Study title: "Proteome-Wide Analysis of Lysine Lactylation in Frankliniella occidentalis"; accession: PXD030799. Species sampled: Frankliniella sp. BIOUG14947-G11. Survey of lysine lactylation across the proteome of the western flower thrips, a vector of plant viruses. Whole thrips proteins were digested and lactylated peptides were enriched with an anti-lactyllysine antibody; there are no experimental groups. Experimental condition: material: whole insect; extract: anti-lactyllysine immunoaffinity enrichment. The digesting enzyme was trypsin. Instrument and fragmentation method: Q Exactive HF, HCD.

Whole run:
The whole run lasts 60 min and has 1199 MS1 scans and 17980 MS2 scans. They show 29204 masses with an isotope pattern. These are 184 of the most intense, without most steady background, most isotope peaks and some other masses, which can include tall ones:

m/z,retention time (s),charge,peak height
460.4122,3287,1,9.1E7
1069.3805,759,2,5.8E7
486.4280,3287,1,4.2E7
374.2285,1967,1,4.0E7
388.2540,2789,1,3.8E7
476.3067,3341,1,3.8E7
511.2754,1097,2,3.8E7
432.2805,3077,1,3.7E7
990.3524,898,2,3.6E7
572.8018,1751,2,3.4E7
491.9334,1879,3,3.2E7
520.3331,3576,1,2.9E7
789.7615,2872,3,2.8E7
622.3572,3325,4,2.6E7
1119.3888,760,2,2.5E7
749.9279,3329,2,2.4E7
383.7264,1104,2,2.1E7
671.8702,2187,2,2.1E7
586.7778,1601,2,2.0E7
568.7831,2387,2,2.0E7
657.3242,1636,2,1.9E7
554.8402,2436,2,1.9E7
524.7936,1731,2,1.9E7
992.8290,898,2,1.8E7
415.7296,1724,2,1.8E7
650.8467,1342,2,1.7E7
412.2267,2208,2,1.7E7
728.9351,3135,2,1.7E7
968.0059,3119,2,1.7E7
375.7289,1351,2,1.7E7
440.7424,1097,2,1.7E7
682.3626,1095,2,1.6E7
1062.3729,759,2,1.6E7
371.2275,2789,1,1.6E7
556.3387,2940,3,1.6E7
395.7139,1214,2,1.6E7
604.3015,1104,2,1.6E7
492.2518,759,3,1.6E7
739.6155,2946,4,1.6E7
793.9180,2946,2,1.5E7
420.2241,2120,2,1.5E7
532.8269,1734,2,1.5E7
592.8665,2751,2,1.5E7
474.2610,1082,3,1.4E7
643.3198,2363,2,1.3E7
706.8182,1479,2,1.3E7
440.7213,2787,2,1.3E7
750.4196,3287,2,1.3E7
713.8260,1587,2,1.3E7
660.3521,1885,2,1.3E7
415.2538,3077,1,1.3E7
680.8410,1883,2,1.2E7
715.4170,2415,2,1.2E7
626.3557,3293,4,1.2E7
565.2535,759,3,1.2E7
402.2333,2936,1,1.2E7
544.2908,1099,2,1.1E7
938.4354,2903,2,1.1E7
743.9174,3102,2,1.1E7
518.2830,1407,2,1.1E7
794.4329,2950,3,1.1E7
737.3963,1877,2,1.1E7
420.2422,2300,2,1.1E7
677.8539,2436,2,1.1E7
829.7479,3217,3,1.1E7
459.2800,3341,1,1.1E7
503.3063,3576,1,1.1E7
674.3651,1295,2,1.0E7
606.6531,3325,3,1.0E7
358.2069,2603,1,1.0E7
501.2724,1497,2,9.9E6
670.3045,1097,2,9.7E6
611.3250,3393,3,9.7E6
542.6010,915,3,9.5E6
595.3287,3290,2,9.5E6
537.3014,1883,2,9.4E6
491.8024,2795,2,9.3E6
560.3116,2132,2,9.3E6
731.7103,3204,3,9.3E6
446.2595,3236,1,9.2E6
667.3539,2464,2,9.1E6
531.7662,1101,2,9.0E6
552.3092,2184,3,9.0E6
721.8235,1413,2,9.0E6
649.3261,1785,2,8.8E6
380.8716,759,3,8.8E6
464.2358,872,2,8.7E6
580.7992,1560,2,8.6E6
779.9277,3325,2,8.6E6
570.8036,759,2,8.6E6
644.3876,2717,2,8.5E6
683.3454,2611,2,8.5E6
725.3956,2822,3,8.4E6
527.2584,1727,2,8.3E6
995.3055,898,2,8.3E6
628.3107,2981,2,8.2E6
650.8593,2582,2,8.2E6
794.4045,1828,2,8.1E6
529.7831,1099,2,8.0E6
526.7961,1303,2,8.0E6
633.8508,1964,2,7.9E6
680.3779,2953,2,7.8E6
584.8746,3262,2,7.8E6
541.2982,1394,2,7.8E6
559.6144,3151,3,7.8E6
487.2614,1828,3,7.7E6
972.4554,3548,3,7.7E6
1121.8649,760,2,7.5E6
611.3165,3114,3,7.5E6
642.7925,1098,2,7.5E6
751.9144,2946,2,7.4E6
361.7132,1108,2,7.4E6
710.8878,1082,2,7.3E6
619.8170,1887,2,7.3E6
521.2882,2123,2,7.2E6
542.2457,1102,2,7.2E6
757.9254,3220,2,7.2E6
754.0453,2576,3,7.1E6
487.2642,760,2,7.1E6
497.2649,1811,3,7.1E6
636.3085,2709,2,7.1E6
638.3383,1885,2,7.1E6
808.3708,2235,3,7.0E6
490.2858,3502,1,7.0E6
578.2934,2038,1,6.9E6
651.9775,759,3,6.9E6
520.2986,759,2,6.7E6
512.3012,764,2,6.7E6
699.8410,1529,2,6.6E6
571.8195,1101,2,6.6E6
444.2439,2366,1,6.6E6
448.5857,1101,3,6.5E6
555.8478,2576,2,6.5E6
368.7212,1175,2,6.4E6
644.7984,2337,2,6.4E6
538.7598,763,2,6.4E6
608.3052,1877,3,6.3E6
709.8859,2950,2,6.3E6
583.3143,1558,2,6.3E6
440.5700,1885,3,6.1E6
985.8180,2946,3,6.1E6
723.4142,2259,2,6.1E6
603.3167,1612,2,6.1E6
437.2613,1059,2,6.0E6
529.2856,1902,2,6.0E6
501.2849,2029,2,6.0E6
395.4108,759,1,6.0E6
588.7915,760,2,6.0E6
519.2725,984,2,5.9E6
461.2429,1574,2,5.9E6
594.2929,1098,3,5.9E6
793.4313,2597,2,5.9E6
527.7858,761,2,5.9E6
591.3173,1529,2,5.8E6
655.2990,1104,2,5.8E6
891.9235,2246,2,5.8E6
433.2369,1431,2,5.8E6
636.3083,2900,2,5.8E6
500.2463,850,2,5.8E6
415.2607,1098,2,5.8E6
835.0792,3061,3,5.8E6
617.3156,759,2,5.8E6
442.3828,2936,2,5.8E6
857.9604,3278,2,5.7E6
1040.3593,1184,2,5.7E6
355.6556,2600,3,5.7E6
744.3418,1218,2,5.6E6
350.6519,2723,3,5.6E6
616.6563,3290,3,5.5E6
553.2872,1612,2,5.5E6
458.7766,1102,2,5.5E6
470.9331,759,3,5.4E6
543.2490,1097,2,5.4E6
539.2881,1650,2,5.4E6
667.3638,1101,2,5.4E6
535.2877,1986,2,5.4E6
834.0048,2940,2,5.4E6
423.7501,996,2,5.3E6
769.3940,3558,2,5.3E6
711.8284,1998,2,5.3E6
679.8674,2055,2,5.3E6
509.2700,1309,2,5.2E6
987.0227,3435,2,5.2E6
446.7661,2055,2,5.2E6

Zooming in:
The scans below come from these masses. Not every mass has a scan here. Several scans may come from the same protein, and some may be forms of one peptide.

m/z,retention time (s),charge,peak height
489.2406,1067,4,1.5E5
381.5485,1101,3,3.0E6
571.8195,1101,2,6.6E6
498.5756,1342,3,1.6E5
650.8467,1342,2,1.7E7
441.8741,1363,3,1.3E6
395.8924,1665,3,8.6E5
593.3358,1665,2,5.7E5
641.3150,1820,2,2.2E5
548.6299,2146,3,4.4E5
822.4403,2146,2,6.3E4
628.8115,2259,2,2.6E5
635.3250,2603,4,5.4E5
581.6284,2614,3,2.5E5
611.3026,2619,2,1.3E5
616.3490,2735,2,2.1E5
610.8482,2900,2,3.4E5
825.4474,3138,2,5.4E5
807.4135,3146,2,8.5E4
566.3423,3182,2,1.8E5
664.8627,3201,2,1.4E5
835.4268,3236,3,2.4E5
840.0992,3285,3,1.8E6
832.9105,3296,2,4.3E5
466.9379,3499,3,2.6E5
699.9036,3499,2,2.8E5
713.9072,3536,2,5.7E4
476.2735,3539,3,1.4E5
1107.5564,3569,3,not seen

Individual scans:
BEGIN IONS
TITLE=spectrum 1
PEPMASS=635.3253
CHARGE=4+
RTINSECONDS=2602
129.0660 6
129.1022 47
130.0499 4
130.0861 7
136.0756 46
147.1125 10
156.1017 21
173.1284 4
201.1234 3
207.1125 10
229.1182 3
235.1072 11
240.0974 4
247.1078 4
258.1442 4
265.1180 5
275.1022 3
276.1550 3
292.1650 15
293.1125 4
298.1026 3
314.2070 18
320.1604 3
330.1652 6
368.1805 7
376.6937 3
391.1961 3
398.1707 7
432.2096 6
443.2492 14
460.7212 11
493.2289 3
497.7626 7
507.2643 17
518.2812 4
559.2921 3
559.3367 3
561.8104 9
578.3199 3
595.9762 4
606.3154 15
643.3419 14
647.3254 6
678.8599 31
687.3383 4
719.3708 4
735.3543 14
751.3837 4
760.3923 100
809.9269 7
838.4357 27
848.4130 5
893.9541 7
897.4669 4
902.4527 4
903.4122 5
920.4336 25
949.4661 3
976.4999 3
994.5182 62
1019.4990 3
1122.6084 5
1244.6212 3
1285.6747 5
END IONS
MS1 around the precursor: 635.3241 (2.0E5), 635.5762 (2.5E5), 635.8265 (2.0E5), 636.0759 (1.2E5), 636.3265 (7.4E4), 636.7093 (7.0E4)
Candidate peptides:
1. LK(+72.02)EYEQGVYAYKPHIEELEK: uncertain
From: Alpha-actinin, sarcomeric (LOC113207941, A0A6J1SIE8, Frankliniella occidentalis), if the peptide is right
Explained peaks: 129.1022 [y1-H2O+], 130.0861 [y1-NH3+], 136.0756 [immonium Y], 147.1125 [y1+], 207.1125 [internal YA-CO], 235.1072 [internal YA], 258.1442 [y2-H2O+], 265.1180 [internal EY-CO], 275.1022 [internal EY-H2O], 276.1550 [y2+], 292.1650 [internal YK], 293.1125 [internal EY], 314.2070 [b2+], 320.1604 [internal GVY], 330.1652 [internal K(+72.02)E], 368.1805 [b5++], 391.1961 [internal GVYA], 398.1707 [internal YAY], 432.2096 [b6++], 443.2492 [b3+], 460.7212 [b7++], 493.2289 [internal K(+72.02)EY], 497.7626 [y8++], 507.2643 [y12+++], 518.2812 [y4+], 559.2921 [y14+++], 561.8104 [y9++], 578.3199 [a4+], 606.3154 [b4+], 643.3419 [y10++], 647.3254 [y5+], 678.8599 [y11++], 719.3708 [internal PHIEEL], 735.3543 [b5+], 751.3837 [y12-H2O++], 760.3923 [y12++], 809.9269 [y13++], 838.4357 [y14++], 893.9541 [y15-NH3++], 897.4669 [y7+], 903.4122 [b7-NH3+], 920.4336 [b7+], 976.4999 [y8-H2O+], 994.5182 [y8+], 1019.4990 [b8+], 1122.6084 [y9+], 1285.6747 [y10+]

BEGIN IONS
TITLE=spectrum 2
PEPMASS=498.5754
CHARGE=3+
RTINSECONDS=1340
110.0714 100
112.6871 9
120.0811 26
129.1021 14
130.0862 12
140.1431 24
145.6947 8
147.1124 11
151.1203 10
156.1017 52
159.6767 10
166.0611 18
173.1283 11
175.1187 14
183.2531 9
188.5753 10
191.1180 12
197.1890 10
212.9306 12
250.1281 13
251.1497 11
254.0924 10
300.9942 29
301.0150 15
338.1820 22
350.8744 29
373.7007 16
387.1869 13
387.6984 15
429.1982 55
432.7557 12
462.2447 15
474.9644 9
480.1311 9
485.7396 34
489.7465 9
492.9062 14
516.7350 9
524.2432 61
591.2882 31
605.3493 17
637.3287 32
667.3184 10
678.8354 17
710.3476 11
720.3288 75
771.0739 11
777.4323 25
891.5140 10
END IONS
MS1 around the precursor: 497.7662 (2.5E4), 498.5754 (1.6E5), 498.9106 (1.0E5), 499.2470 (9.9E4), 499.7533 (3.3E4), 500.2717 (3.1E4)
Candidate peptides:
1. HK(+72.02)ADIHEEWTR: probable
From: Alpha-actinin, sarcomeric (LOC113207941, A0A6J1SIE8, Frankliniella occidentalis)
Explained peaks: 110.0714 [immonium H], 175.1187 [y1+], 251.1497 [internal IH], 338.1820 [b2+], 387.1869 [internal K(+72.02)AD], 387.6984 [b6++], 429.1982 [y6++], 462.2447 [y3+], 485.7396 [y7++], 516.7350 [b8++], 524.2432 [b4+], 591.2882 [y4+], 637.3287 [b5+], 678.8354 [y10++], 720.3288 [y5+]

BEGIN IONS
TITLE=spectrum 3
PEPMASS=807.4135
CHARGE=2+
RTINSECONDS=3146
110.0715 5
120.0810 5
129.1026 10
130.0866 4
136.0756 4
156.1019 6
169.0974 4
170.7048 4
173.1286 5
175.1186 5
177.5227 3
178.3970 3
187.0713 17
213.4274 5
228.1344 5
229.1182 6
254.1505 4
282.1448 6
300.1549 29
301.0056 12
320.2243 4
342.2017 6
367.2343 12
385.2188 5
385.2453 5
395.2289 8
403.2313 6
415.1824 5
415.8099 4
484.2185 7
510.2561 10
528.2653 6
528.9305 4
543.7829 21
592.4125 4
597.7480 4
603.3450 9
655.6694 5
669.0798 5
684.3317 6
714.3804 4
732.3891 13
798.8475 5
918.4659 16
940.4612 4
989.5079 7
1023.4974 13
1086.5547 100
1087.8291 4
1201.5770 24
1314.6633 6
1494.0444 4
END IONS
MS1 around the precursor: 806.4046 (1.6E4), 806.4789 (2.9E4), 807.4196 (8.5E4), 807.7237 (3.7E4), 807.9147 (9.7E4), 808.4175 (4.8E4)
Candidate peptides:
1. EGLLDPAWEK(+72.02)QQK: probable
From: Alpha-actinin, sarcomeric (LOC113207941, A0A6J1SIE8, Frankliniella occidentalis)
Explained peaks: 129.1026 [y1-H2O+], 130.0866 [y1-NH3+], 169.0974 [internal PA], 187.0713 [b2+], 229.1182 [internal LD], 282.1448 [b3-H2O+], 300.1549 [b3+], 342.2017 [internal LLD], 385.2188 [y3-H2O+], 395.2289 [b4-H2O+], 403.2313 [y3+], 484.2185 [internal PAWE], 510.2561 [b5-H2O+], 528.2653 [b5+], 543.7829 [y8++], 603.3450 [y4+], 684.3317 [internal PAWEK(+72.02)], 714.3804 [y11++], 732.3891 [y5+], 918.4659 [y6+], 989.5079 [y7+], 1086.5547 [y8+], 1201.5770 [y9+], 1314.6633 [y10+]

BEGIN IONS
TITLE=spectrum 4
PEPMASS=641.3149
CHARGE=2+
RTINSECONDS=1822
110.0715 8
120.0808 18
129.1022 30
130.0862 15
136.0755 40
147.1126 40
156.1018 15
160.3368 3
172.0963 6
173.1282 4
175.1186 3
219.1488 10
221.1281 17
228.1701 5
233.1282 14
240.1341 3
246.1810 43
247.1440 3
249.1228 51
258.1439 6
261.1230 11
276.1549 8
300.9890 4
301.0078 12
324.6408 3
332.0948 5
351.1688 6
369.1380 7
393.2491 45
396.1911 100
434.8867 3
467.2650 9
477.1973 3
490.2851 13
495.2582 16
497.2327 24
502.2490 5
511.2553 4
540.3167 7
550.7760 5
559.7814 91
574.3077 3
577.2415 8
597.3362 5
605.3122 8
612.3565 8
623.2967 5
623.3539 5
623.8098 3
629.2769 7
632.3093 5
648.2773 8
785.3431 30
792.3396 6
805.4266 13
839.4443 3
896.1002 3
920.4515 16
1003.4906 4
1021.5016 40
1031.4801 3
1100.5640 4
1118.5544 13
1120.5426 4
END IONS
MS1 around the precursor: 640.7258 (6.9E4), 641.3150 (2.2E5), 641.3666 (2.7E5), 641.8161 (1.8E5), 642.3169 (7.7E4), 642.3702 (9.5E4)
Candidate peptides:
1. YPTDK(+72.02)DTLEK: probable
From: Antichymotrypsin-2 isoform X1 (LOC113206353, A0A6J1SAF8, Frankliniella occidentalis)
Explained peaks: 129.1022 [y1-H2O+], 130.0862 [y1-NH3+], 136.0755 [immonium Y], 147.1126 [y1+], 233.1282 [a2+], 258.1439 [y2-H2O+], 261.1230 [b2+], 276.1549 [y2+], 477.1973 [b4+], 490.2851 [y4+], 502.2490 [y8-H2O++], 511.2553 [y8++], 550.7760 [y9-H2O++], 559.7814 [y9++], 605.3122 [y5+], 629.2769 [internal PTDK(+72.02)D], 632.3093 [prec-H2O++], 792.3396 [b6+], 805.4266 [y6+], 920.4515 [y7+], 1003.4906 [y8-H2O+], 1021.5016 [y8+], 1118.5544 [y9+]

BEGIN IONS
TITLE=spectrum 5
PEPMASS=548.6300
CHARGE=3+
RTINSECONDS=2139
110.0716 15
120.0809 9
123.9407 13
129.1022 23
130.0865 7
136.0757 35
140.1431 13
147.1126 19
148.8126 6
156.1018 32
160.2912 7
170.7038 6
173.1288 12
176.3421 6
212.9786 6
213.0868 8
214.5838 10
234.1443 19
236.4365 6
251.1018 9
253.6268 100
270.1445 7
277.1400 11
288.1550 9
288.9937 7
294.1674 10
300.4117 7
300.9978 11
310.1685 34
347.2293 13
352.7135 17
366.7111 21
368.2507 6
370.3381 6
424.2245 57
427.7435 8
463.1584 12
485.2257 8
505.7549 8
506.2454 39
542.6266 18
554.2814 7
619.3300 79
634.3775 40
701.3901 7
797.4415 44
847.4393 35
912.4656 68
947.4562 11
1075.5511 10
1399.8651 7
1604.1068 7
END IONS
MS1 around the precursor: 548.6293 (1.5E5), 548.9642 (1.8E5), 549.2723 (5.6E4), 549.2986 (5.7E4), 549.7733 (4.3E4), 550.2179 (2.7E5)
Candidate peptides:
1. HRPDLIDYSK(+72.02)LSK: probable
From: Alpha-actinin, sarcomeric (LOC113207941, A0A6J1SIE8, Frankliniella occidentalis)
Explained peaks: 110.0716 [immonium H], 129.1022 [y1-H2O+], 130.0865 [y1-NH3+], 136.0757 [immonium Y], 147.1126 [y1+], 213.0868 [internal PD], 234.1443 [y2+], 251.1018 [internal YS], 253.6268 [b4++], 270.1445 [internal SK(+72.02)-H2O], 277.1400 [b2-NH3+], 288.1550 [internal SK(+72.02)], 294.1674 [b2+], 310.1685 [b5++], 347.2293 [y3+], 366.7111 [b6++], 424.2245 [b7++], 505.7549 [b8++], 506.2454 [b4+], 542.6266 [prec-H2O+++], 554.2814 [internal PDLID], 619.3300 [b5+], 634.3775 [y5+], 797.4415 [y6+], 847.4393 [b7+], 912.4656 [y7+]

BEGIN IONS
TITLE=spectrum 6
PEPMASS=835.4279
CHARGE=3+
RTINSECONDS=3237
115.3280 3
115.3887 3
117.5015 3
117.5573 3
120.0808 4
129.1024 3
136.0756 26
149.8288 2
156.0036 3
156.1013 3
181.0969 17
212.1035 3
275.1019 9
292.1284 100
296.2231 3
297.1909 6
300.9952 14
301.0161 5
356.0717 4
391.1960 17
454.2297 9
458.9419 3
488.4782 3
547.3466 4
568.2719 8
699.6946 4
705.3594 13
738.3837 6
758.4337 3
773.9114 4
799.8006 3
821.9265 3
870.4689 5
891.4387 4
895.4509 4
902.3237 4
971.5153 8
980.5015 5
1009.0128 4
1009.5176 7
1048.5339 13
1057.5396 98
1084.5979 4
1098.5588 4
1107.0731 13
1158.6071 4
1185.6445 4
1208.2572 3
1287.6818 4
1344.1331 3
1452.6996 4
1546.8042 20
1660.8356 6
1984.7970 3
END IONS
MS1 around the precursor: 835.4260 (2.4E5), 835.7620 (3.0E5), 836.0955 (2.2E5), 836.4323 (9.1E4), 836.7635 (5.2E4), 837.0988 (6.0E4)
Candidate peptides:
1. YQVPGGLENPYTTLTAHDLTK(+58.01)K: favoured
From: Alpha-actinin, sarcomeric (LOC113207941, A0A6J1SIE8, Frankliniella occidentalis), if the peptide is right
Explained peaks: 129.1024 [y1-H2O+], 136.0756 [immonium Y], 212.1035 [internal NP], 275.1019 [b2-NH3+], 292.1284 [b2+], 391.1960 [b3+], 454.2297 [internal LENP], 547.3466 [y4+], 568.2719 [internal PGGLEN], 705.3594 [y19+++], 738.3837 [y20+++], 773.9114 [y13++], 821.9265 [y14-H2O++], 870.4689 [y7+], 895.4509 [y15++], 971.5153 [y8+], 980.5015 [y17++], 1009.0128 [y18++], 1009.5176 [y18++ isotope], 1048.5339 [y19-H2O++], 1057.5396 [y19++], 1084.5979 [y9+], 1098.5588 [y20-NH3++], 1107.0731 [y20++], 1185.6445 [y10+], 1546.8042 [y13+], 1660.8356 [y14+]

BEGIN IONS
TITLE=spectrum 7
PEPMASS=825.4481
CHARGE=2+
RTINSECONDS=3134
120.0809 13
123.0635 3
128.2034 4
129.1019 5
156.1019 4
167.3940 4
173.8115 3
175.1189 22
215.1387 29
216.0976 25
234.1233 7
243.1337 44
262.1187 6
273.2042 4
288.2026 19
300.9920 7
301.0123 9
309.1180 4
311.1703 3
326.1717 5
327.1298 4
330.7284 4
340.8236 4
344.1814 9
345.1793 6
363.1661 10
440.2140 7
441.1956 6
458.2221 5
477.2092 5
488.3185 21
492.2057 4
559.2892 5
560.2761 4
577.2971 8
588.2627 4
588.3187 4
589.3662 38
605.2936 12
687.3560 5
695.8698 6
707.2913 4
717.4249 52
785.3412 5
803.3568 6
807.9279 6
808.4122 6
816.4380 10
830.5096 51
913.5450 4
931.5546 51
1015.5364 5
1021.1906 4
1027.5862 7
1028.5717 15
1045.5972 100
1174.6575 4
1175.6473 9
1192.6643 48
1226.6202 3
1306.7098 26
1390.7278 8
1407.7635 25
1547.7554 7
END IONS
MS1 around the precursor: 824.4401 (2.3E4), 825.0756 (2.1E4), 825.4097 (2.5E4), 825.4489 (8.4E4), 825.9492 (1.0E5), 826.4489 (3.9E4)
Candidate peptides:
1. LETNFNTLQTK(+72.02)LR: probable
From: Alpha-actinin, sarcomeric (LOC113207941, A0A6J1SIE8, Frankliniella occidentalis)
Explained peaks: 120.0809 [immonium F], 175.1189 [y1+], 215.1387 [a2+], 216.0976 [internal TN], 234.1233 [internal NF-CO], 243.1337 [b2+], 262.1187 [internal NF], 288.2026 [y2+], 326.1717 [b3-H2O+], 344.1814 [b3+], 363.1661 [internal TNF], 440.2140 [b4-H2O+], 441.1956 [b4-NH3+], 458.2221 [b4+], 477.2092 [internal TNFN], 488.3185 [y3+], 492.2057 [internal ETNF], 577.2971 [a5+], 588.2627 [b5-NH3+], 588.3187 [y9-NH3++], 589.3662 [y4+], 605.2936 [b5+], 695.8698 [y11-NH3++], 717.4249 [y5+], 803.3568 [b7-NH3+], 816.4380 [prec-H2O++], 830.5096 [y6+], 913.5450 [y7-H2O+], 931.5546 [y7+], 1027.5862 [y8-H2O+], 1028.5717 [y8-NH3+], 1045.5972 [y8+], 1174.6575 [y9-H2O+], 1175.6473 [y9-NH3+], 1192.6643 [y9+], 1306.7098 [y10+], 1390.7278 [y11-NH3+], 1407.7635 [y11+]

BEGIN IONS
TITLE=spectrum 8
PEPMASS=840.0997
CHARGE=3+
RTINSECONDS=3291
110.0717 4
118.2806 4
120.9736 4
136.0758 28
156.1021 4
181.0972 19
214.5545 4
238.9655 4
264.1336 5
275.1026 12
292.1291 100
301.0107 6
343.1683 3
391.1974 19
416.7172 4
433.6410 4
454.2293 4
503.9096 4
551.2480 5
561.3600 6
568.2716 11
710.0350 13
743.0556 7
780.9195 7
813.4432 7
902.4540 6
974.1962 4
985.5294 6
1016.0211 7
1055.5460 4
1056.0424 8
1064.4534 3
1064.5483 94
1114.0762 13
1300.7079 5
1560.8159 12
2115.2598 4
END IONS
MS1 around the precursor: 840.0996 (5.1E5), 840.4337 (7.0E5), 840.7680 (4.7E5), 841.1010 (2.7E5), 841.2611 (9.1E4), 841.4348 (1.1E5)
Candidate peptides:
1. YQVPGGLENPYTTLTAHDLTK(+72.02)K: outside chance
From: Alpha-actinin, sarcomeric (LOC113207941, A0A6J1SIE8, Frankliniella occidentalis), if the peptide is right
Explained peaks: 110.0717 [immonium H], 136.0758 [immonium Y], 264.1336 [a2+], 275.1026 [b2-NH3+], 292.1291 [b2+], 391.1974 [b3+], 454.2293 [internal LENP], 561.3600 [y4+], 568.2716 [internal PGGLEN], 710.0350 [y19+++], 743.0556 [y20+++], 780.9195 [y13++], 813.4432 [y6+], 902.4540 [y15++], 985.5294 [y8+], 1016.0211 [y18++], 1055.5460 [y19-H2O++], 1056.0424 [y19-NH3++], 1064.5483 [y19++], 1114.0762 [y20++], 1300.7079 [y11+], 1560.8159 [y13+]

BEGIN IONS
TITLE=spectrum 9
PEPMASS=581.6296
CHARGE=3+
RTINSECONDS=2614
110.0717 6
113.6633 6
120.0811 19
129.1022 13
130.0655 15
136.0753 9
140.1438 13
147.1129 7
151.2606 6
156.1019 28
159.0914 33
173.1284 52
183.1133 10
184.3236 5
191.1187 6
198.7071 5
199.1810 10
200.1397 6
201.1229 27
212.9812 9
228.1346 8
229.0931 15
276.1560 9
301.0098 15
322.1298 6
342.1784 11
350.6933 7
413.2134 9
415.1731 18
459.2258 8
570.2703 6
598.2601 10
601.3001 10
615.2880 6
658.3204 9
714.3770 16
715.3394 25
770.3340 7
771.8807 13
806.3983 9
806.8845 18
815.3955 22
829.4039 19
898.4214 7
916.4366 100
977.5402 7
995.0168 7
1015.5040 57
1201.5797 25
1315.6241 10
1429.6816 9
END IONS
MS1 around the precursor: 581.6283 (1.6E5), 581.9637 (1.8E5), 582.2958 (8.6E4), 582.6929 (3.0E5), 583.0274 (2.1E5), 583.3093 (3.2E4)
Candidate peptides:
1. ISINNWVSDK(+72.02)THEK: probable
From: Antichymotrypsin-2 isoform X1 (LOC113206353, A0A6J1SAF8, Frankliniella occidentalis)
Explained peaks: 110.0717 [immonium H], 129.1022 [y1-H2O+], 130.0655 [y2-NH3++], 147.1129 [y1+], 159.0914 [immonium W], 173.1284 [a2+], 183.1133 [b2-H2O+], 200.1397 [internal IN-CO], 201.1229 [b2+], 228.1346 [internal IN], 229.0931 [internal NN], 276.1560 [y2+], 342.1784 [internal INN], 413.2134 [y3+], 415.1731 [internal NNW], 601.3001 [y9++], 658.3204 [y10++], 714.3770 [y5+], 715.3394 [y11++], 771.8807 [y12++], 806.3983 [y13-H2O++], 806.8845 [y13-NH3++], 815.3955 [y13++], 829.4039 [y6+], 898.4214 [y7-H2O+], 916.4366 [y7+], 1015.5040 [y8+], 1201.5797 [y9+], 1315.6241 [y10+], 1429.6816 [y11+]

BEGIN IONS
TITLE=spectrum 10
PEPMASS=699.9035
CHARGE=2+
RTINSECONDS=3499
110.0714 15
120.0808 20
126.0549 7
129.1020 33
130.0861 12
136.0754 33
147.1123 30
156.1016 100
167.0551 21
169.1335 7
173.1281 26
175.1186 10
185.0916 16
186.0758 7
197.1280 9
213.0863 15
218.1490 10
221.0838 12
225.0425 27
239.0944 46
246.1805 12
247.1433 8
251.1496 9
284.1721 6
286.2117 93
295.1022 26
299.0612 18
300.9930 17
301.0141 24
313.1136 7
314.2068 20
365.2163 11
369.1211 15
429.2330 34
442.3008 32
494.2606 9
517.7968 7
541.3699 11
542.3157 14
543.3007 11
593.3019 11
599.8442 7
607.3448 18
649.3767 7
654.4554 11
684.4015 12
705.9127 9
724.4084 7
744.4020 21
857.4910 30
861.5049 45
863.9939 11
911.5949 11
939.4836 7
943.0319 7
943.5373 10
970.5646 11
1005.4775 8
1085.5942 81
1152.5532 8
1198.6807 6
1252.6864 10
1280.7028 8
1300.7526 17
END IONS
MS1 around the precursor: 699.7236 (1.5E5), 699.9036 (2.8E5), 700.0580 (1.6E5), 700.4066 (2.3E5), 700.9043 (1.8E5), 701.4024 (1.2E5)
Candidate peptides:
1. K(+72.02)IDILHLEFAK: probable
From: Alpha-actinin, sarcomeric (LOC113207941, A0A6J1SIE8, Frankliniella occidentalis)
Explained peaks: 110.0714 [immonium H], 120.0808 [immonium F], 129.1020 [y1-H2O+], 130.0861 [y1-NH3+], 147.1123 [y1+], 173.1281 [a1+], 218.1490 [y2+], 251.1496 [internal LH], 286.2117 [a2+], 314.2068 [b2+], 365.2163 [y3+], 429.2330 [b3+], 494.2606 [y4+], 517.7968 [b8++], 542.3157 [b4+], 543.3007 [y9++], 599.8442 [y10++], 607.3448 [y5+], 744.4020 [y6+], 857.4910 [y7+], 970.5646 [y8+], 1085.5942 [y9+], 1198.6807 [y10+], 1252.6864 [b10+]

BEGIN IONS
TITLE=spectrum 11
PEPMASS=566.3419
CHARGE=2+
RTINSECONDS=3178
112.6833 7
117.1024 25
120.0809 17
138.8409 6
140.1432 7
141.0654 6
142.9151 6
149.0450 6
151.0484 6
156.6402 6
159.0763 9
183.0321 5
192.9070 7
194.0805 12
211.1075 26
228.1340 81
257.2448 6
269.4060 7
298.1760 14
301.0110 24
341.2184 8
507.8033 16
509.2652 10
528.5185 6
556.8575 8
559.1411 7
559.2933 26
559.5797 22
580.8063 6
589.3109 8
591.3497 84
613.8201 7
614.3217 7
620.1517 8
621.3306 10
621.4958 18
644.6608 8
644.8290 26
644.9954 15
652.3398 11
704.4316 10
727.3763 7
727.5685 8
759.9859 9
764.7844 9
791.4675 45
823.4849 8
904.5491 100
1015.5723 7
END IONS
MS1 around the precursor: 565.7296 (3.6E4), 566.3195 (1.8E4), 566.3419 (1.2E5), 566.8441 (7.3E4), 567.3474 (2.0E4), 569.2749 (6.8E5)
Candidate peptides:
1. VQLSLPK(+72.02)FK: uncertain
2. VQLSLPKFK(+72.02): uncertain
The peaks do not settle the modification site.
From: Antichymotrypsin-2 isoform X1 (LOC113206353, A0A6J1SAF8, Frankliniella occidentalis)
Explained peaks (first sequence): 120.0809 [immonium F], 211.1075 [b2-NH3+], 228.1340 [b2+], 298.1760 [internal PK(+72.02)], 341.2184 [b3+], 507.8033 [y8-H2O++], 591.3497 [y4+], 704.4316 [y5+], 791.4675 [y6+], 904.5491 [y7+], 1015.5723 [y8-NH3+]

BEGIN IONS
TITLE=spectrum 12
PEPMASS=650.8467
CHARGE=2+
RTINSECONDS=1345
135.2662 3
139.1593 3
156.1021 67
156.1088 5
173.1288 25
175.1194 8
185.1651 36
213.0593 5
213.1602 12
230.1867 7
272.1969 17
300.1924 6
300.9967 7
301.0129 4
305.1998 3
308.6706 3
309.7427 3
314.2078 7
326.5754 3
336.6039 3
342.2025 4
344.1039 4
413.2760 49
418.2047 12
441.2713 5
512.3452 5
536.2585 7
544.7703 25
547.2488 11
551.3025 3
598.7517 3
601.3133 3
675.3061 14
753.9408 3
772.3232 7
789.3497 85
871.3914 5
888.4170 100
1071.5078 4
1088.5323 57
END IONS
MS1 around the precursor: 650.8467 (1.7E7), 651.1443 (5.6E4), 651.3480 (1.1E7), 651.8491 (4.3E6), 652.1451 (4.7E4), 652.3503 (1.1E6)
Candidate peptides:
1. VLK(+72.02)VNQENER: probable
From: Alpha-actinin, sarcomeric (LOC113207941, A0A6J1SIE8, Frankliniella occidentalis)
Explained peaks: 175.1194 [y1+], 185.1651 [a2+], 213.1602 [b2+], 272.1969 [internal K(+72.02)V-CO], 300.1924 [internal K(+72.02)V], 314.2078 [internal LK(+72.02)], 413.2760 [b3+], 418.2047 [y3+], 512.3452 [b4+], 536.2585 [y8-NH3++], 544.7703 [y8++], 547.2488 [y4+], 601.3133 [y9++], 675.3061 [y5+], 772.3232 [y6-NH3+], 789.3497 [y6+], 871.3914 [y7-NH3+], 888.4170 [y7+], 1071.5078 [y8-NH3+], 1088.5323 [y8+]

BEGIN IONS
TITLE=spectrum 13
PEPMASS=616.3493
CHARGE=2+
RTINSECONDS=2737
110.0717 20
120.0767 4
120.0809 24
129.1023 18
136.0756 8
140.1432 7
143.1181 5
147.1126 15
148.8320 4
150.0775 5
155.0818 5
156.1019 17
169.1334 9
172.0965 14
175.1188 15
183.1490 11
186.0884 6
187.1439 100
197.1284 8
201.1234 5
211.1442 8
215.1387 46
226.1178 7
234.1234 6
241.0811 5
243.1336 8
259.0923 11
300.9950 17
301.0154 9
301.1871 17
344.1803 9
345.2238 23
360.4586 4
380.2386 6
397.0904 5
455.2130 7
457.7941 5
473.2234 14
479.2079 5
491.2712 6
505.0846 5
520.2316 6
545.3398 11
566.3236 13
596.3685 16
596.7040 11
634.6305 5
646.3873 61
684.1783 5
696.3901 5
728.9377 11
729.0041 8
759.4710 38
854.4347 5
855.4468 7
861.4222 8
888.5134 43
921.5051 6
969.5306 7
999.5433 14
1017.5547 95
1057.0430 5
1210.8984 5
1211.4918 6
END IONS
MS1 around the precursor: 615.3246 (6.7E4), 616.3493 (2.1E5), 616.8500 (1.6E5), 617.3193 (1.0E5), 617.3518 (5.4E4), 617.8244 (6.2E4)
Candidate peptides:
1. TLEEITK(+72.02)GLR: probable
From: Antichymotrypsin-2 isoform X1 (LOC113206353, A0A6J1SAF8, Frankliniella occidentalis)
Explained peaks: 175.1188 [y1+], 187.1439 [a2+], 197.1284 [b2-H2O+], 215.1387 [b2+], 241.0811 [internal EE-H2O], 243.1336 [internal LE], 259.0923 [internal EE], 344.1803 [b3+], 345.2238 [y3+], 380.2386 [y6++], 455.2130 [b4-H2O+], 473.2234 [b4+], 545.3398 [y4+], 646.3873 [y5+], 759.4710 [y6+], 888.5134 [y7+], 999.5433 [y8-H2O+], 1017.5547 [y8+]

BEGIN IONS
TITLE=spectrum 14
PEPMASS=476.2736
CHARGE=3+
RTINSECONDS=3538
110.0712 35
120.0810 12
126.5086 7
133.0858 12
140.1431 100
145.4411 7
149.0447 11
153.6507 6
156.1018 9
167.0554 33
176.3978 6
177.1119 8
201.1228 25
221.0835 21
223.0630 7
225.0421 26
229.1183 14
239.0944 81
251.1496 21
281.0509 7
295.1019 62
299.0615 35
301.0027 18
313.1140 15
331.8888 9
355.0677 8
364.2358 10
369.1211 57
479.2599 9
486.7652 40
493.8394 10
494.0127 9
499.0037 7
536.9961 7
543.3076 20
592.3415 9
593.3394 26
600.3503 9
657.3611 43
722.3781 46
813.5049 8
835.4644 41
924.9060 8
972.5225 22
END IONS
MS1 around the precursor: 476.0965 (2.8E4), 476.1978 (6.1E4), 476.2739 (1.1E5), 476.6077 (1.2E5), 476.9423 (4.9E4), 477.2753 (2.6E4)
Candidate peptides:
1. IDILHLEFAK(+72.02)R: probable
From: Alpha-actinin, sarcomeric (LOC113207941, A0A6J1SIE8, Frankliniella occidentalis)
Explained peaks: 110.0712 [immonium H], 120.0810 [immonium F], 201.1228 [a2+], 229.1183 [b2+], 364.2358 [internal ILH], 479.2599 [internal DILH], 486.7652 [y7++], 543.3076 [y8++], 592.3415 [b5+], 593.3394 [y4+], 657.3611 [y10++], 722.3781 [y5+], 835.4644 [y6+], 972.5225 [y7+]

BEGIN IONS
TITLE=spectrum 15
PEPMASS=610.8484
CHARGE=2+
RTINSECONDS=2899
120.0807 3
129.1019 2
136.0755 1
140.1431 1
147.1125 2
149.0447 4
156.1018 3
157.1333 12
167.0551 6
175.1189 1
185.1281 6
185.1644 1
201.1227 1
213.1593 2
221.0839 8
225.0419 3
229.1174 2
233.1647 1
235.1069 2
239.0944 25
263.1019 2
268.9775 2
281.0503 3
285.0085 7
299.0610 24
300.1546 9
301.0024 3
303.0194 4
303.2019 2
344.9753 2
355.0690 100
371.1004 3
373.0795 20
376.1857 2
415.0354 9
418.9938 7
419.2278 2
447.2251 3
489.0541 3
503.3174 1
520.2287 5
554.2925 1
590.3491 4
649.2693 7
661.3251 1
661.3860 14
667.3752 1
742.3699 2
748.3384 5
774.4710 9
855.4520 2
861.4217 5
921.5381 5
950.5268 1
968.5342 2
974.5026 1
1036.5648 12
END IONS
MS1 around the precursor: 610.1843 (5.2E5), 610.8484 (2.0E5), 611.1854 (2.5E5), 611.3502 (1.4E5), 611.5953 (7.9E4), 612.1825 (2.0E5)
Candidate peptides:
1. ALDFIASK(+72.02)GVK: probable
From: Alpha-actinin, sarcomeric (LOC113207941, A0A6J1SIE8, Frankliniella occidentalis)
Explained peaks: 120.0807 [immonium F], 129.1019 [y1-H2O+], 147.1125 [y1+], 157.1333 [a2+], 185.1281 [b2+], 300.1546 [b3+], 303.2019 [y3+], 376.1857 [internal LDF], 419.2278 [a4+], 447.2251 [b4+], 503.3174 [y4+], 590.3491 [y5+], 661.3860 [y6+], 774.4710 [y7+], 921.5381 [y8+], 1036.5648 [y9+]

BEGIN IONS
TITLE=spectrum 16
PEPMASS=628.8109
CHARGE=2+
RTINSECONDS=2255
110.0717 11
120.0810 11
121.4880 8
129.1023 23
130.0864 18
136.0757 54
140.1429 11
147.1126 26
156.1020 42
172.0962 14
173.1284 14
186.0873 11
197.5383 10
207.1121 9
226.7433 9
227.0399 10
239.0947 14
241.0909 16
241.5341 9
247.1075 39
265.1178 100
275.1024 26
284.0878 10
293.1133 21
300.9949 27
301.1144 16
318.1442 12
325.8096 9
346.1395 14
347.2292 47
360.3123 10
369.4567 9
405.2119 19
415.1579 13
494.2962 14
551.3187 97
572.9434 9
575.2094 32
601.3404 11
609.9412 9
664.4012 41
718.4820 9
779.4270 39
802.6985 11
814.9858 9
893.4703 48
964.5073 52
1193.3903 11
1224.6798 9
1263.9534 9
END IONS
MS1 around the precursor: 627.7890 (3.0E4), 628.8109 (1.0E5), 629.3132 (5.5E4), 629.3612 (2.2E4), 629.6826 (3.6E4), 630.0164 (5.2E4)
Candidate peptides:
1. EYANDIGFK(+72.02)K: probable
From: Small ribosomal subunit protein uS14 (LOC113216732, A0A6J1TFR3, Frankliniella occidentalis)
Explained peaks: 120.0810 [immonium F], 129.1023 [y1-H2O+], 130.0864 [y1-NH3+], 136.0757 [immonium Y], 147.1126 [y1+], 186.0873 [internal AN], 265.1178 [a2+], 275.1024 [b2-H2O+], 293.1133 [b2+], 301.1144 [internal AND], 346.1395 [b3-H2O+], 347.2292 [y2+], 405.2119 [internal GFK(+72.02)], 494.2962 [y3+], 551.3187 [y4+], 575.2094 [b5-H2O+], 664.4012 [y5+], 779.4270 [y6+], 893.4703 [y7+], 964.5073 [y8+]

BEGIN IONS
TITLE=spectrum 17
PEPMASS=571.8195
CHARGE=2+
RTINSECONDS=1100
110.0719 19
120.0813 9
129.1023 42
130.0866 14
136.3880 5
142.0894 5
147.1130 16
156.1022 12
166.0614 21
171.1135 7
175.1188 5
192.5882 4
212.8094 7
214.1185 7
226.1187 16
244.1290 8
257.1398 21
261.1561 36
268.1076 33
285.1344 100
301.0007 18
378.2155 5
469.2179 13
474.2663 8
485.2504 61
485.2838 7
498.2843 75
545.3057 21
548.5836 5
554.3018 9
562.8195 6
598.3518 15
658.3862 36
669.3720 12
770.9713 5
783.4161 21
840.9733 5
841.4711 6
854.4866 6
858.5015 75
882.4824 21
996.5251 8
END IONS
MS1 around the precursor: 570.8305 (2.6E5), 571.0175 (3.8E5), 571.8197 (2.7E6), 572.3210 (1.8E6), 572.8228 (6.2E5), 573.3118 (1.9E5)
Candidate peptides:
1. FHK(+72.02)IANVNK: probable
From: Alpha-actinin, sarcomeric (LOC113207941, A0A6J1SIE8, Frankliniella occidentalis)
Explained peaks: 110.0719 [immonium H], 120.0813 [immonium F], 129.1023 [y1-H2O+], 130.0866 [y1-NH3+], 147.1130 [y1+], 214.1185 [internal NV], 244.1290 [y2-NH3+], 257.1398 [a2+], 261.1561 [y2+], 285.1344 [b2+], 474.2663 [y4+], 485.2504 [b3+], 498.2843 [y8++], 545.3057 [y5+], 562.8195 [prec-H2O++], 658.3862 [y6+], 669.3720 [b5+], 783.4161 [b6+], 841.4711 [y7-NH3+], 854.4866 [a7+], 858.5015 [y7+], 882.4824 [b7+], 996.5251 [b8+]

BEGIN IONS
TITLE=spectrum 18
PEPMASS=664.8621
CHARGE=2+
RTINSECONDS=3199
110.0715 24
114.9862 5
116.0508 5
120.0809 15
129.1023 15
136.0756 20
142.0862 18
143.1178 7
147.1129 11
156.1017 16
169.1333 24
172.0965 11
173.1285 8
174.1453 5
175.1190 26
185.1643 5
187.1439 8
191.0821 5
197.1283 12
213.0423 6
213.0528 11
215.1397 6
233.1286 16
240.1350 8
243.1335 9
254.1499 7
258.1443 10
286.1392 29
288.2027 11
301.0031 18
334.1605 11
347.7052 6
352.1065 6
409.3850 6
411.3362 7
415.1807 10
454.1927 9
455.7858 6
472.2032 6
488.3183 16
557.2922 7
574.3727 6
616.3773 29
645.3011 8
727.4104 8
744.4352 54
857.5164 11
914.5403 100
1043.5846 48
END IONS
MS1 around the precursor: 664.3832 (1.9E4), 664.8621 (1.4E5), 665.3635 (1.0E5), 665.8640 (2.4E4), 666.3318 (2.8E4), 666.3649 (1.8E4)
Candidate peptides:
1. DGLEGLQQK(+72.02)LR: probable
From: Antichymotrypsin-2 isoform X1 (LOC113206353, A0A6J1SAF8, Frankliniella occidentalis)
Explained peaks: 175.1190 [y1+], 215.1397 [internal LE-CO], 243.1335 [internal LE], 258.1443 [a3+], 286.1392 [b3+], 288.2027 [y2+], 415.1807 [b4+], 454.1927 [b5-H2O+], 472.2032 [b5+], 488.3183 [y3+], 616.3773 [y4+], 727.4104 [y5-NH3+], 744.4352 [y5+], 857.5164 [y6+], 914.5403 [y7+], 1043.5846 [y8+]

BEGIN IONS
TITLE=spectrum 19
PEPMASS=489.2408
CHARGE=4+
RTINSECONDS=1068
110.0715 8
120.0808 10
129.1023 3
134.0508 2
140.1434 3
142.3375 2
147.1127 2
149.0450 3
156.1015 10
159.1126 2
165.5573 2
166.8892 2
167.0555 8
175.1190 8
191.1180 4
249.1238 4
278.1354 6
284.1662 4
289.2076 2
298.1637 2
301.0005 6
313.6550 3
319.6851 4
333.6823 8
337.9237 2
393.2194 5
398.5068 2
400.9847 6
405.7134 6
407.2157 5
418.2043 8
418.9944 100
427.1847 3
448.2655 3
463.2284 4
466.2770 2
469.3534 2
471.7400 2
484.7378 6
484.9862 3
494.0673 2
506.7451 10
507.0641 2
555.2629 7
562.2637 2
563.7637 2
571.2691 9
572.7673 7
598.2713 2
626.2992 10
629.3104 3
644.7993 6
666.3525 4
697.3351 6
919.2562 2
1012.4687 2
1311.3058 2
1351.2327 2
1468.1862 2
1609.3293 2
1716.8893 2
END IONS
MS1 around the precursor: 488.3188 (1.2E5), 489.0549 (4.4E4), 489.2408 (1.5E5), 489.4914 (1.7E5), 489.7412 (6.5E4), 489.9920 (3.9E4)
Candidate peptides:
1. KK(+72.02)HEAFESDLAAHQDR: uncertain
2. K(+72.02)KHEAFESDLAAHQDR: outside chance
The peaks do not settle the modification site.
From: Alpha-actinin, sarcomeric (LOC113207941, A0A6J1SIE8, Frankliniella occidentalis)
Explained peaks (first sequence): 110.0715 [immonium H], 120.0808 [immonium F], 175.1190 [y1+], 278.1354 [y4++], 298.1637 [b4++], 313.6550 [y5++], 333.6823 [b5++], 405.7134 [y7++], 407.2157 [b6++], 418.2043 [y3+], 448.2655 [b3-H2O+], 463.2284 [y8++], 466.2770 [b3+], 471.7400 [b7++], 484.7378 [prec-H2O++++], 484.9862 [prec-NH3++++], 506.7451 [y9++], 555.2629 [y4+], 562.2637 [y10-H2O++], 563.7637 [b9-H2O++], 571.2691 [y10++], 572.7673 [b9++], 626.2992 [y5+], 629.3104 [b10++], 644.7993 [y11++], 666.3525 [b5+], 697.3351 [y6+]

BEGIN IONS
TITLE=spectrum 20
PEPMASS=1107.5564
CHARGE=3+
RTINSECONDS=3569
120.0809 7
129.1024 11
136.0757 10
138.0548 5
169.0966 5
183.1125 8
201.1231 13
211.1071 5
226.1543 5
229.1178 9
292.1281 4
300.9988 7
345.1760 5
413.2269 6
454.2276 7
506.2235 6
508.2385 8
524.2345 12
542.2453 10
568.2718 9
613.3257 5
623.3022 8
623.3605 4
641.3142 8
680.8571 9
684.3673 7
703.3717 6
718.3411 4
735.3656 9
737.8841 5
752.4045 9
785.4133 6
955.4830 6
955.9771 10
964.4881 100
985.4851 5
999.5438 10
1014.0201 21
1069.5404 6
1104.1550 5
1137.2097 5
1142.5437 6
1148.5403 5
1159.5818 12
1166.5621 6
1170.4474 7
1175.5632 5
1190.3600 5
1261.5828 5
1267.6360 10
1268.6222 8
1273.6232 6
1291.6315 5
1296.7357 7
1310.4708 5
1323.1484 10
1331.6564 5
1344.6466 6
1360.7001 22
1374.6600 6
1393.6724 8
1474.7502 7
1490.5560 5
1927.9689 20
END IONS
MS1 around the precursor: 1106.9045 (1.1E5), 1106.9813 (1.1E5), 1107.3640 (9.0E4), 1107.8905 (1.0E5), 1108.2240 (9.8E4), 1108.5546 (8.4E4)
Candidate peptides:
1. EVETTVQ(+0.98)K(+86.04)YQVPGGLENPYTTLTAHDLTK at M+1: outside chance
From: Alpha-actinin, sarcomeric (LOC113207941, A0A6J1SIE8, Frankliniella occidentalis), if the peptide is right
Explained peaks: 129.1024 [y1-H2O+], 136.0757 [immonium Y], 201.1231 [a2+], 211.1071 [b2-H2O+], 229.1178 [b2+], 292.1281 [internal YQ], 454.2276 [internal LENP], 542.2453 [b5-H2O+], 568.2718 [internal PGGLEN], 613.3257 [y5+], 641.3142 [b6-H2O+], 680.8571 [y12++], 684.3673 [y6+], 737.8841 [y13++], 785.4133 [y7+], 955.4830 [y18-H2O++], 955.9771 [y18-NH3++], 964.4881 [y18++], 999.5438 [y9+], 1014.0201 [y19++], 1069.5404 [y20-NH3++], 1148.5403 [b9-NH3+], 1159.5818 [y21++], 1360.7001 [y12+], 1474.7502 [y13+], 1927.9689 [y18+]

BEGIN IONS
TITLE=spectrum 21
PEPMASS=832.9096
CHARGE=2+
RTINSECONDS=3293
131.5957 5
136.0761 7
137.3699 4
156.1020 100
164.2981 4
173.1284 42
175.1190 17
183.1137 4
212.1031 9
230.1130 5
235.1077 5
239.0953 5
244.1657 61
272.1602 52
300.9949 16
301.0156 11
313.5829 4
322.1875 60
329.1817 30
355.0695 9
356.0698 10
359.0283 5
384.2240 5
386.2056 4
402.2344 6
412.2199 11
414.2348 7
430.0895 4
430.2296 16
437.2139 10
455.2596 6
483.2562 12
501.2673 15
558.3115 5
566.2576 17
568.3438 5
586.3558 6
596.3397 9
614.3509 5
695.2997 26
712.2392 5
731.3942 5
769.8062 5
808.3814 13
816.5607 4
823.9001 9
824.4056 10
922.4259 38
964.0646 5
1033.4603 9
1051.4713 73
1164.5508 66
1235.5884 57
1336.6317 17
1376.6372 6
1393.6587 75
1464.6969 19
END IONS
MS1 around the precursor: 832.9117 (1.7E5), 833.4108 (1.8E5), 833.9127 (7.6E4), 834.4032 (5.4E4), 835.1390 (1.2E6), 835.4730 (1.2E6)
Candidate peptides:
1. K(+72.02)AGTAIENIEEDFR: probable
From: Alpha-actinin, sarcomeric (LOC113207941, A0A6J1SIE8, Frankliniella occidentalis)
Explained peaks: 173.1284 [a1+], 175.1190 [y1+], 212.1031 [internal AGT-H2O], 230.1130 [internal AGT], 244.1657 [a2+], 272.1602 [b2+], 322.1875 [y2+], 329.1817 [b3+], 402.2344 [a4+], 412.2199 [b4-H2O+], 430.2296 [b4+], 437.2139 [y3+], 483.2562 [b5-H2O+], 501.2673 [b5+], 566.2576 [y4+], 586.3558 [a6+], 596.3397 [b6-H2O+], 614.3509 [b6+], 695.2997 [y5+], 808.3814 [y6+], 823.9001 [prec-H2O++], 824.4056 [prec-H2O++ isotope], 922.4259 [y7+], 1033.4603 [y8-H2O+], 1051.4713 [y8+], 1164.5508 [y9+], 1235.5884 [y10+], 1336.6317 [y11+], 1376.6372 [y12-NH3+], 1393.6587 [y12+], 1464.6969 [y13+]

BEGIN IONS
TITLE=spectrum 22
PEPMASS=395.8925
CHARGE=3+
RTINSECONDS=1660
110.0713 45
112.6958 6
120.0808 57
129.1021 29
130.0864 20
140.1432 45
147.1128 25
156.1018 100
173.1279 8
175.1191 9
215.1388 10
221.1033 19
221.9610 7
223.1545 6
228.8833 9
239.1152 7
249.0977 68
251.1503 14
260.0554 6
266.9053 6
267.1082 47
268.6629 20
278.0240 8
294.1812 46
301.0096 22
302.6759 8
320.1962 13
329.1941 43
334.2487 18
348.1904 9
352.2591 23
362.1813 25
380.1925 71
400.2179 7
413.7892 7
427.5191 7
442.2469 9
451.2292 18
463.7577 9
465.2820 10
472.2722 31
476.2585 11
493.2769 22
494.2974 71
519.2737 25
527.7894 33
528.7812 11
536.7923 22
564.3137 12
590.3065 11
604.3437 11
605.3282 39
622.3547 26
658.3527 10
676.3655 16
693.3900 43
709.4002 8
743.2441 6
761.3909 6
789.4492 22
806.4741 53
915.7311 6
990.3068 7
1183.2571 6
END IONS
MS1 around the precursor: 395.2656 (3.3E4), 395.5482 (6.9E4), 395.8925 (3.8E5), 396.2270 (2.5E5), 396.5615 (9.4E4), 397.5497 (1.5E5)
Candidate peptides:
1. LEHLAQK(+72.02)FK: probable
From: Alpha-actinin, sarcomeric (LOC113207941, A0A6J1SIE8, Frankliniella occidentalis)
Explained peaks: 110.0713 [immonium H], 120.0808 [immonium F], 129.1021 [y1-H2O+], 130.0864 [y1-NH3+], 147.1128 [y1+], 215.1388 [a2+], 223.1545 [internal HL-CO], 239.1152 [internal EH-CO], 249.0977 [internal EH-H2O], 251.1503 [internal HL], 267.1082 [internal EH], 294.1812 [y2+], 320.1962 [internal K(+72.02)F-CO], 348.1904 [internal K(+72.02)F], 362.1813 [b3-H2O+], 380.1925 [b3+], 400.2179 [internal AQK(+72.02)], 451.2292 [internal EHLA], 463.7577 [y7-NH3++], 465.2820 [a4+], 472.2722 [y7++], 493.2769 [b4+], 494.2974 [y3+], 527.7894 [y8-H2O++], 536.7923 [y8++], 564.3137 [b5+], 604.3437 [y4-H2O+], 605.3282 [y4-NH3+], 622.3547 [y4+], 676.3655 [y5-NH3+], 693.3900 [y5+], 789.4492 [y6-NH3+], 806.4741 [y6+]

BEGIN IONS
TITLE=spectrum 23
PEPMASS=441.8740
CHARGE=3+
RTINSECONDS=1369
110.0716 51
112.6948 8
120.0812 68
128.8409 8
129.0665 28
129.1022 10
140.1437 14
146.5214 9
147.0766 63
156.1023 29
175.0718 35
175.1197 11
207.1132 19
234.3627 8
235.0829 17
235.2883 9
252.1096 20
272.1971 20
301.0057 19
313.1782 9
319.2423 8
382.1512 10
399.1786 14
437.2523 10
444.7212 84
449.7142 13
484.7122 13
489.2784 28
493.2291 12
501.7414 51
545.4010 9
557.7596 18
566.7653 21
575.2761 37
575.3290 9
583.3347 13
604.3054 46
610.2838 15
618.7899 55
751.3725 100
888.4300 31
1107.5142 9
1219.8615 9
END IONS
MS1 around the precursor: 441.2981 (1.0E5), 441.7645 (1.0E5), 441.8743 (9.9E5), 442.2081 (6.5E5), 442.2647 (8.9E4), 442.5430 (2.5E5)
Candidate peptides:
1. SSFNHFDK(+72.02)NR: favoured
From: Alpha-actinin, sarcomeric (LOC113207941, A0A6J1SIE8, Frankliniella occidentalis), if the peptide is right
Explained peaks: 110.0716 [immonium H], 120.0812 [immonium F], 147.0766 [a2+], 175.0718 [b2+], 175.1197 [y1+], 252.1096 [internal NH], 399.1786 [internal FNH], 444.7212 [y6++], 489.2784 [y3+], 493.2291 [y7-NH3++], 501.7414 [y7++], 566.7653 [y8-NH3++], 575.2761 [y8++], 604.3054 [y4+], 610.2838 [y9-NH3++], 618.7899 [y9++], 751.3725 [y5+], 888.4300 [y6+]

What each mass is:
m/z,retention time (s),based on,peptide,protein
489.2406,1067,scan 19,KK(+72.02)HEAFESDLAAHQDR (site uncertain),"Alpha-actinin, sarcomeric (A0A6J1SIE8)"
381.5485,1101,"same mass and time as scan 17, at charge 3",FHK(+72.02)IANVNK,"Alpha-actinin, sarcomeric (A0A6J1SIE8)"
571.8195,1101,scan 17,FHK(+72.02)IANVNK,"Alpha-actinin, sarcomeric (A0A6J1SIE8)"
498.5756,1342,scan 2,HK(+72.02)ADIHEEWTR,"Alpha-actinin, sarcomeric (A0A6J1SIE8)"
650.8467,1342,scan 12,VLK(+72.02)VNQENER,"Alpha-actinin, sarcomeric (A0A6J1SIE8)"
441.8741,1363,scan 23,SSFNHFDK(+72.02)NR (uncertain),"Alpha-actinin, sarcomeric (A0A6J1SIE8), if the peptide is right"
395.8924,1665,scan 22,LEHLAQK(+72.02)FK,"Alpha-actinin, sarcomeric (A0A6J1SIE8)"
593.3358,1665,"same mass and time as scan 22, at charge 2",LEHLAQK(+72.02)FK,"Alpha-actinin, sarcomeric (A0A6J1SIE8)"
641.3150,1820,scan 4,YPTDK(+72.02)DTLEK,Antichymotrypsin-2 isoform X1 (A0A6J1SAF8)
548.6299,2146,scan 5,HRPDLIDYSK(+72.02)LSK,"Alpha-actinin, sarcomeric (A0A6J1SIE8)"
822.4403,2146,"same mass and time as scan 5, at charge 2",HRPDLIDYSK(+72.02)LSK,"Alpha-actinin, sarcomeric (A0A6J1SIE8)"
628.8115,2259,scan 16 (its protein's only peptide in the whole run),EYANDIGFK(+72.02)K,Small ribosomal subunit protein uS14 (A0A6J1TFR3) (rests on one peptide)
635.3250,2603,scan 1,LK(+72.02)EYEQGVYAYKPHIEELEK (uncertain),"Alpha-actinin, sarcomeric (A0A6J1SIE8), if the peptide is right"
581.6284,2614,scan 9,ISINNWVSDK(+72.02)THEK,Antichymotrypsin-2 isoform X1 (A0A6J1SAF8)
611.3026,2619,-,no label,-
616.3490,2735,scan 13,TLEEITK(+72.02)GLR,Antichymotrypsin-2 isoform X1 (A0A6J1SAF8)
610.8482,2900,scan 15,ALDFIASK(+72.02)GVK,"Alpha-actinin, sarcomeric (A0A6J1SIE8)"
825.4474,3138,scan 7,LETNFNTLQTK(+72.02)LR,"Alpha-actinin, sarcomeric (A0A6J1SIE8)"
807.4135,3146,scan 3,EGLLDPAWEK(+72.02)QQK,"Alpha-actinin, sarcomeric (A0A6J1SIE8)"
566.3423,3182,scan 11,VQLSLPK(+72.02)FK (site uncertain),Antichymotrypsin-2 isoform X1 (A0A6J1SAF8)
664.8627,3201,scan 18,DGLEGLQQK(+72.02)LR,Antichymotrypsin-2 isoform X1 (A0A6J1SAF8)
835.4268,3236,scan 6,YQVPGGLENPYTTLTAHDLTK(+58.01)K (uncertain),"Alpha-actinin, sarcomeric (A0A6J1SIE8), if the peptide is right"
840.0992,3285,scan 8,YQVPGGLENPYTTLTAHDLTK(+72.02)K (only a guess),"Alpha-actinin, sarcomeric (A0A6J1SIE8), if the peptide is right"
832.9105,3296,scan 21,K(+72.02)AGTAIENIEEDFR,"Alpha-actinin, sarcomeric (A0A6J1SIE8)"
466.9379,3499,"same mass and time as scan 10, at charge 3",K(+72.02)IDILHLEFAK,"Alpha-actinin, sarcomeric (A0A6J1SIE8)"
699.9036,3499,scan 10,K(+72.02)IDILHLEFAK,"Alpha-actinin, sarcomeric (A0A6J1SIE8)"
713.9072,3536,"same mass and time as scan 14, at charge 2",IDILHLEFAK(+72.02)R,"Alpha-actinin, sarcomeric (A0A6J1SIE8)"
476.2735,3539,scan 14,IDILHLEFAK(+72.02)R,"Alpha-actinin, sarcomeric (A0A6J1SIE8)"
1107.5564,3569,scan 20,EVETTVQ(+0.98)K(+86.04)YQVPGGLENPYTTLTAHDLTK at M+1 (only a guess),"Alpha-actinin, sarcomeric (A0A6J1SIE8), if the peptide is right"

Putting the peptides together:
- Scans 2, 3, 5, 7, 10, 12, 14, 15, 17, 19, 21 and 22: 12 peptides of Alpha-actinin, sarcomeric (LOC113207941, A0A6J1SIE8, Frankliniella occidentalis). These scans cover residues 27-39, 52-65, 92-111, 191-203, 270-279, 339-351, 397-416, 440-455 and 511-522 of its 897 residues. Scans 1, 6, 8, 20 and 23 may belong here too.
- Scans 4, 9, 11, 13 and 18: 5 peptides of Antichymotrypsin-2 isoform X1 (LOC113206353, A0A6J1SAF8, Frankliniella occidentalis). These scans cover residues 97-116, 179-192, 286-296 and 312-320 of its 463 residues.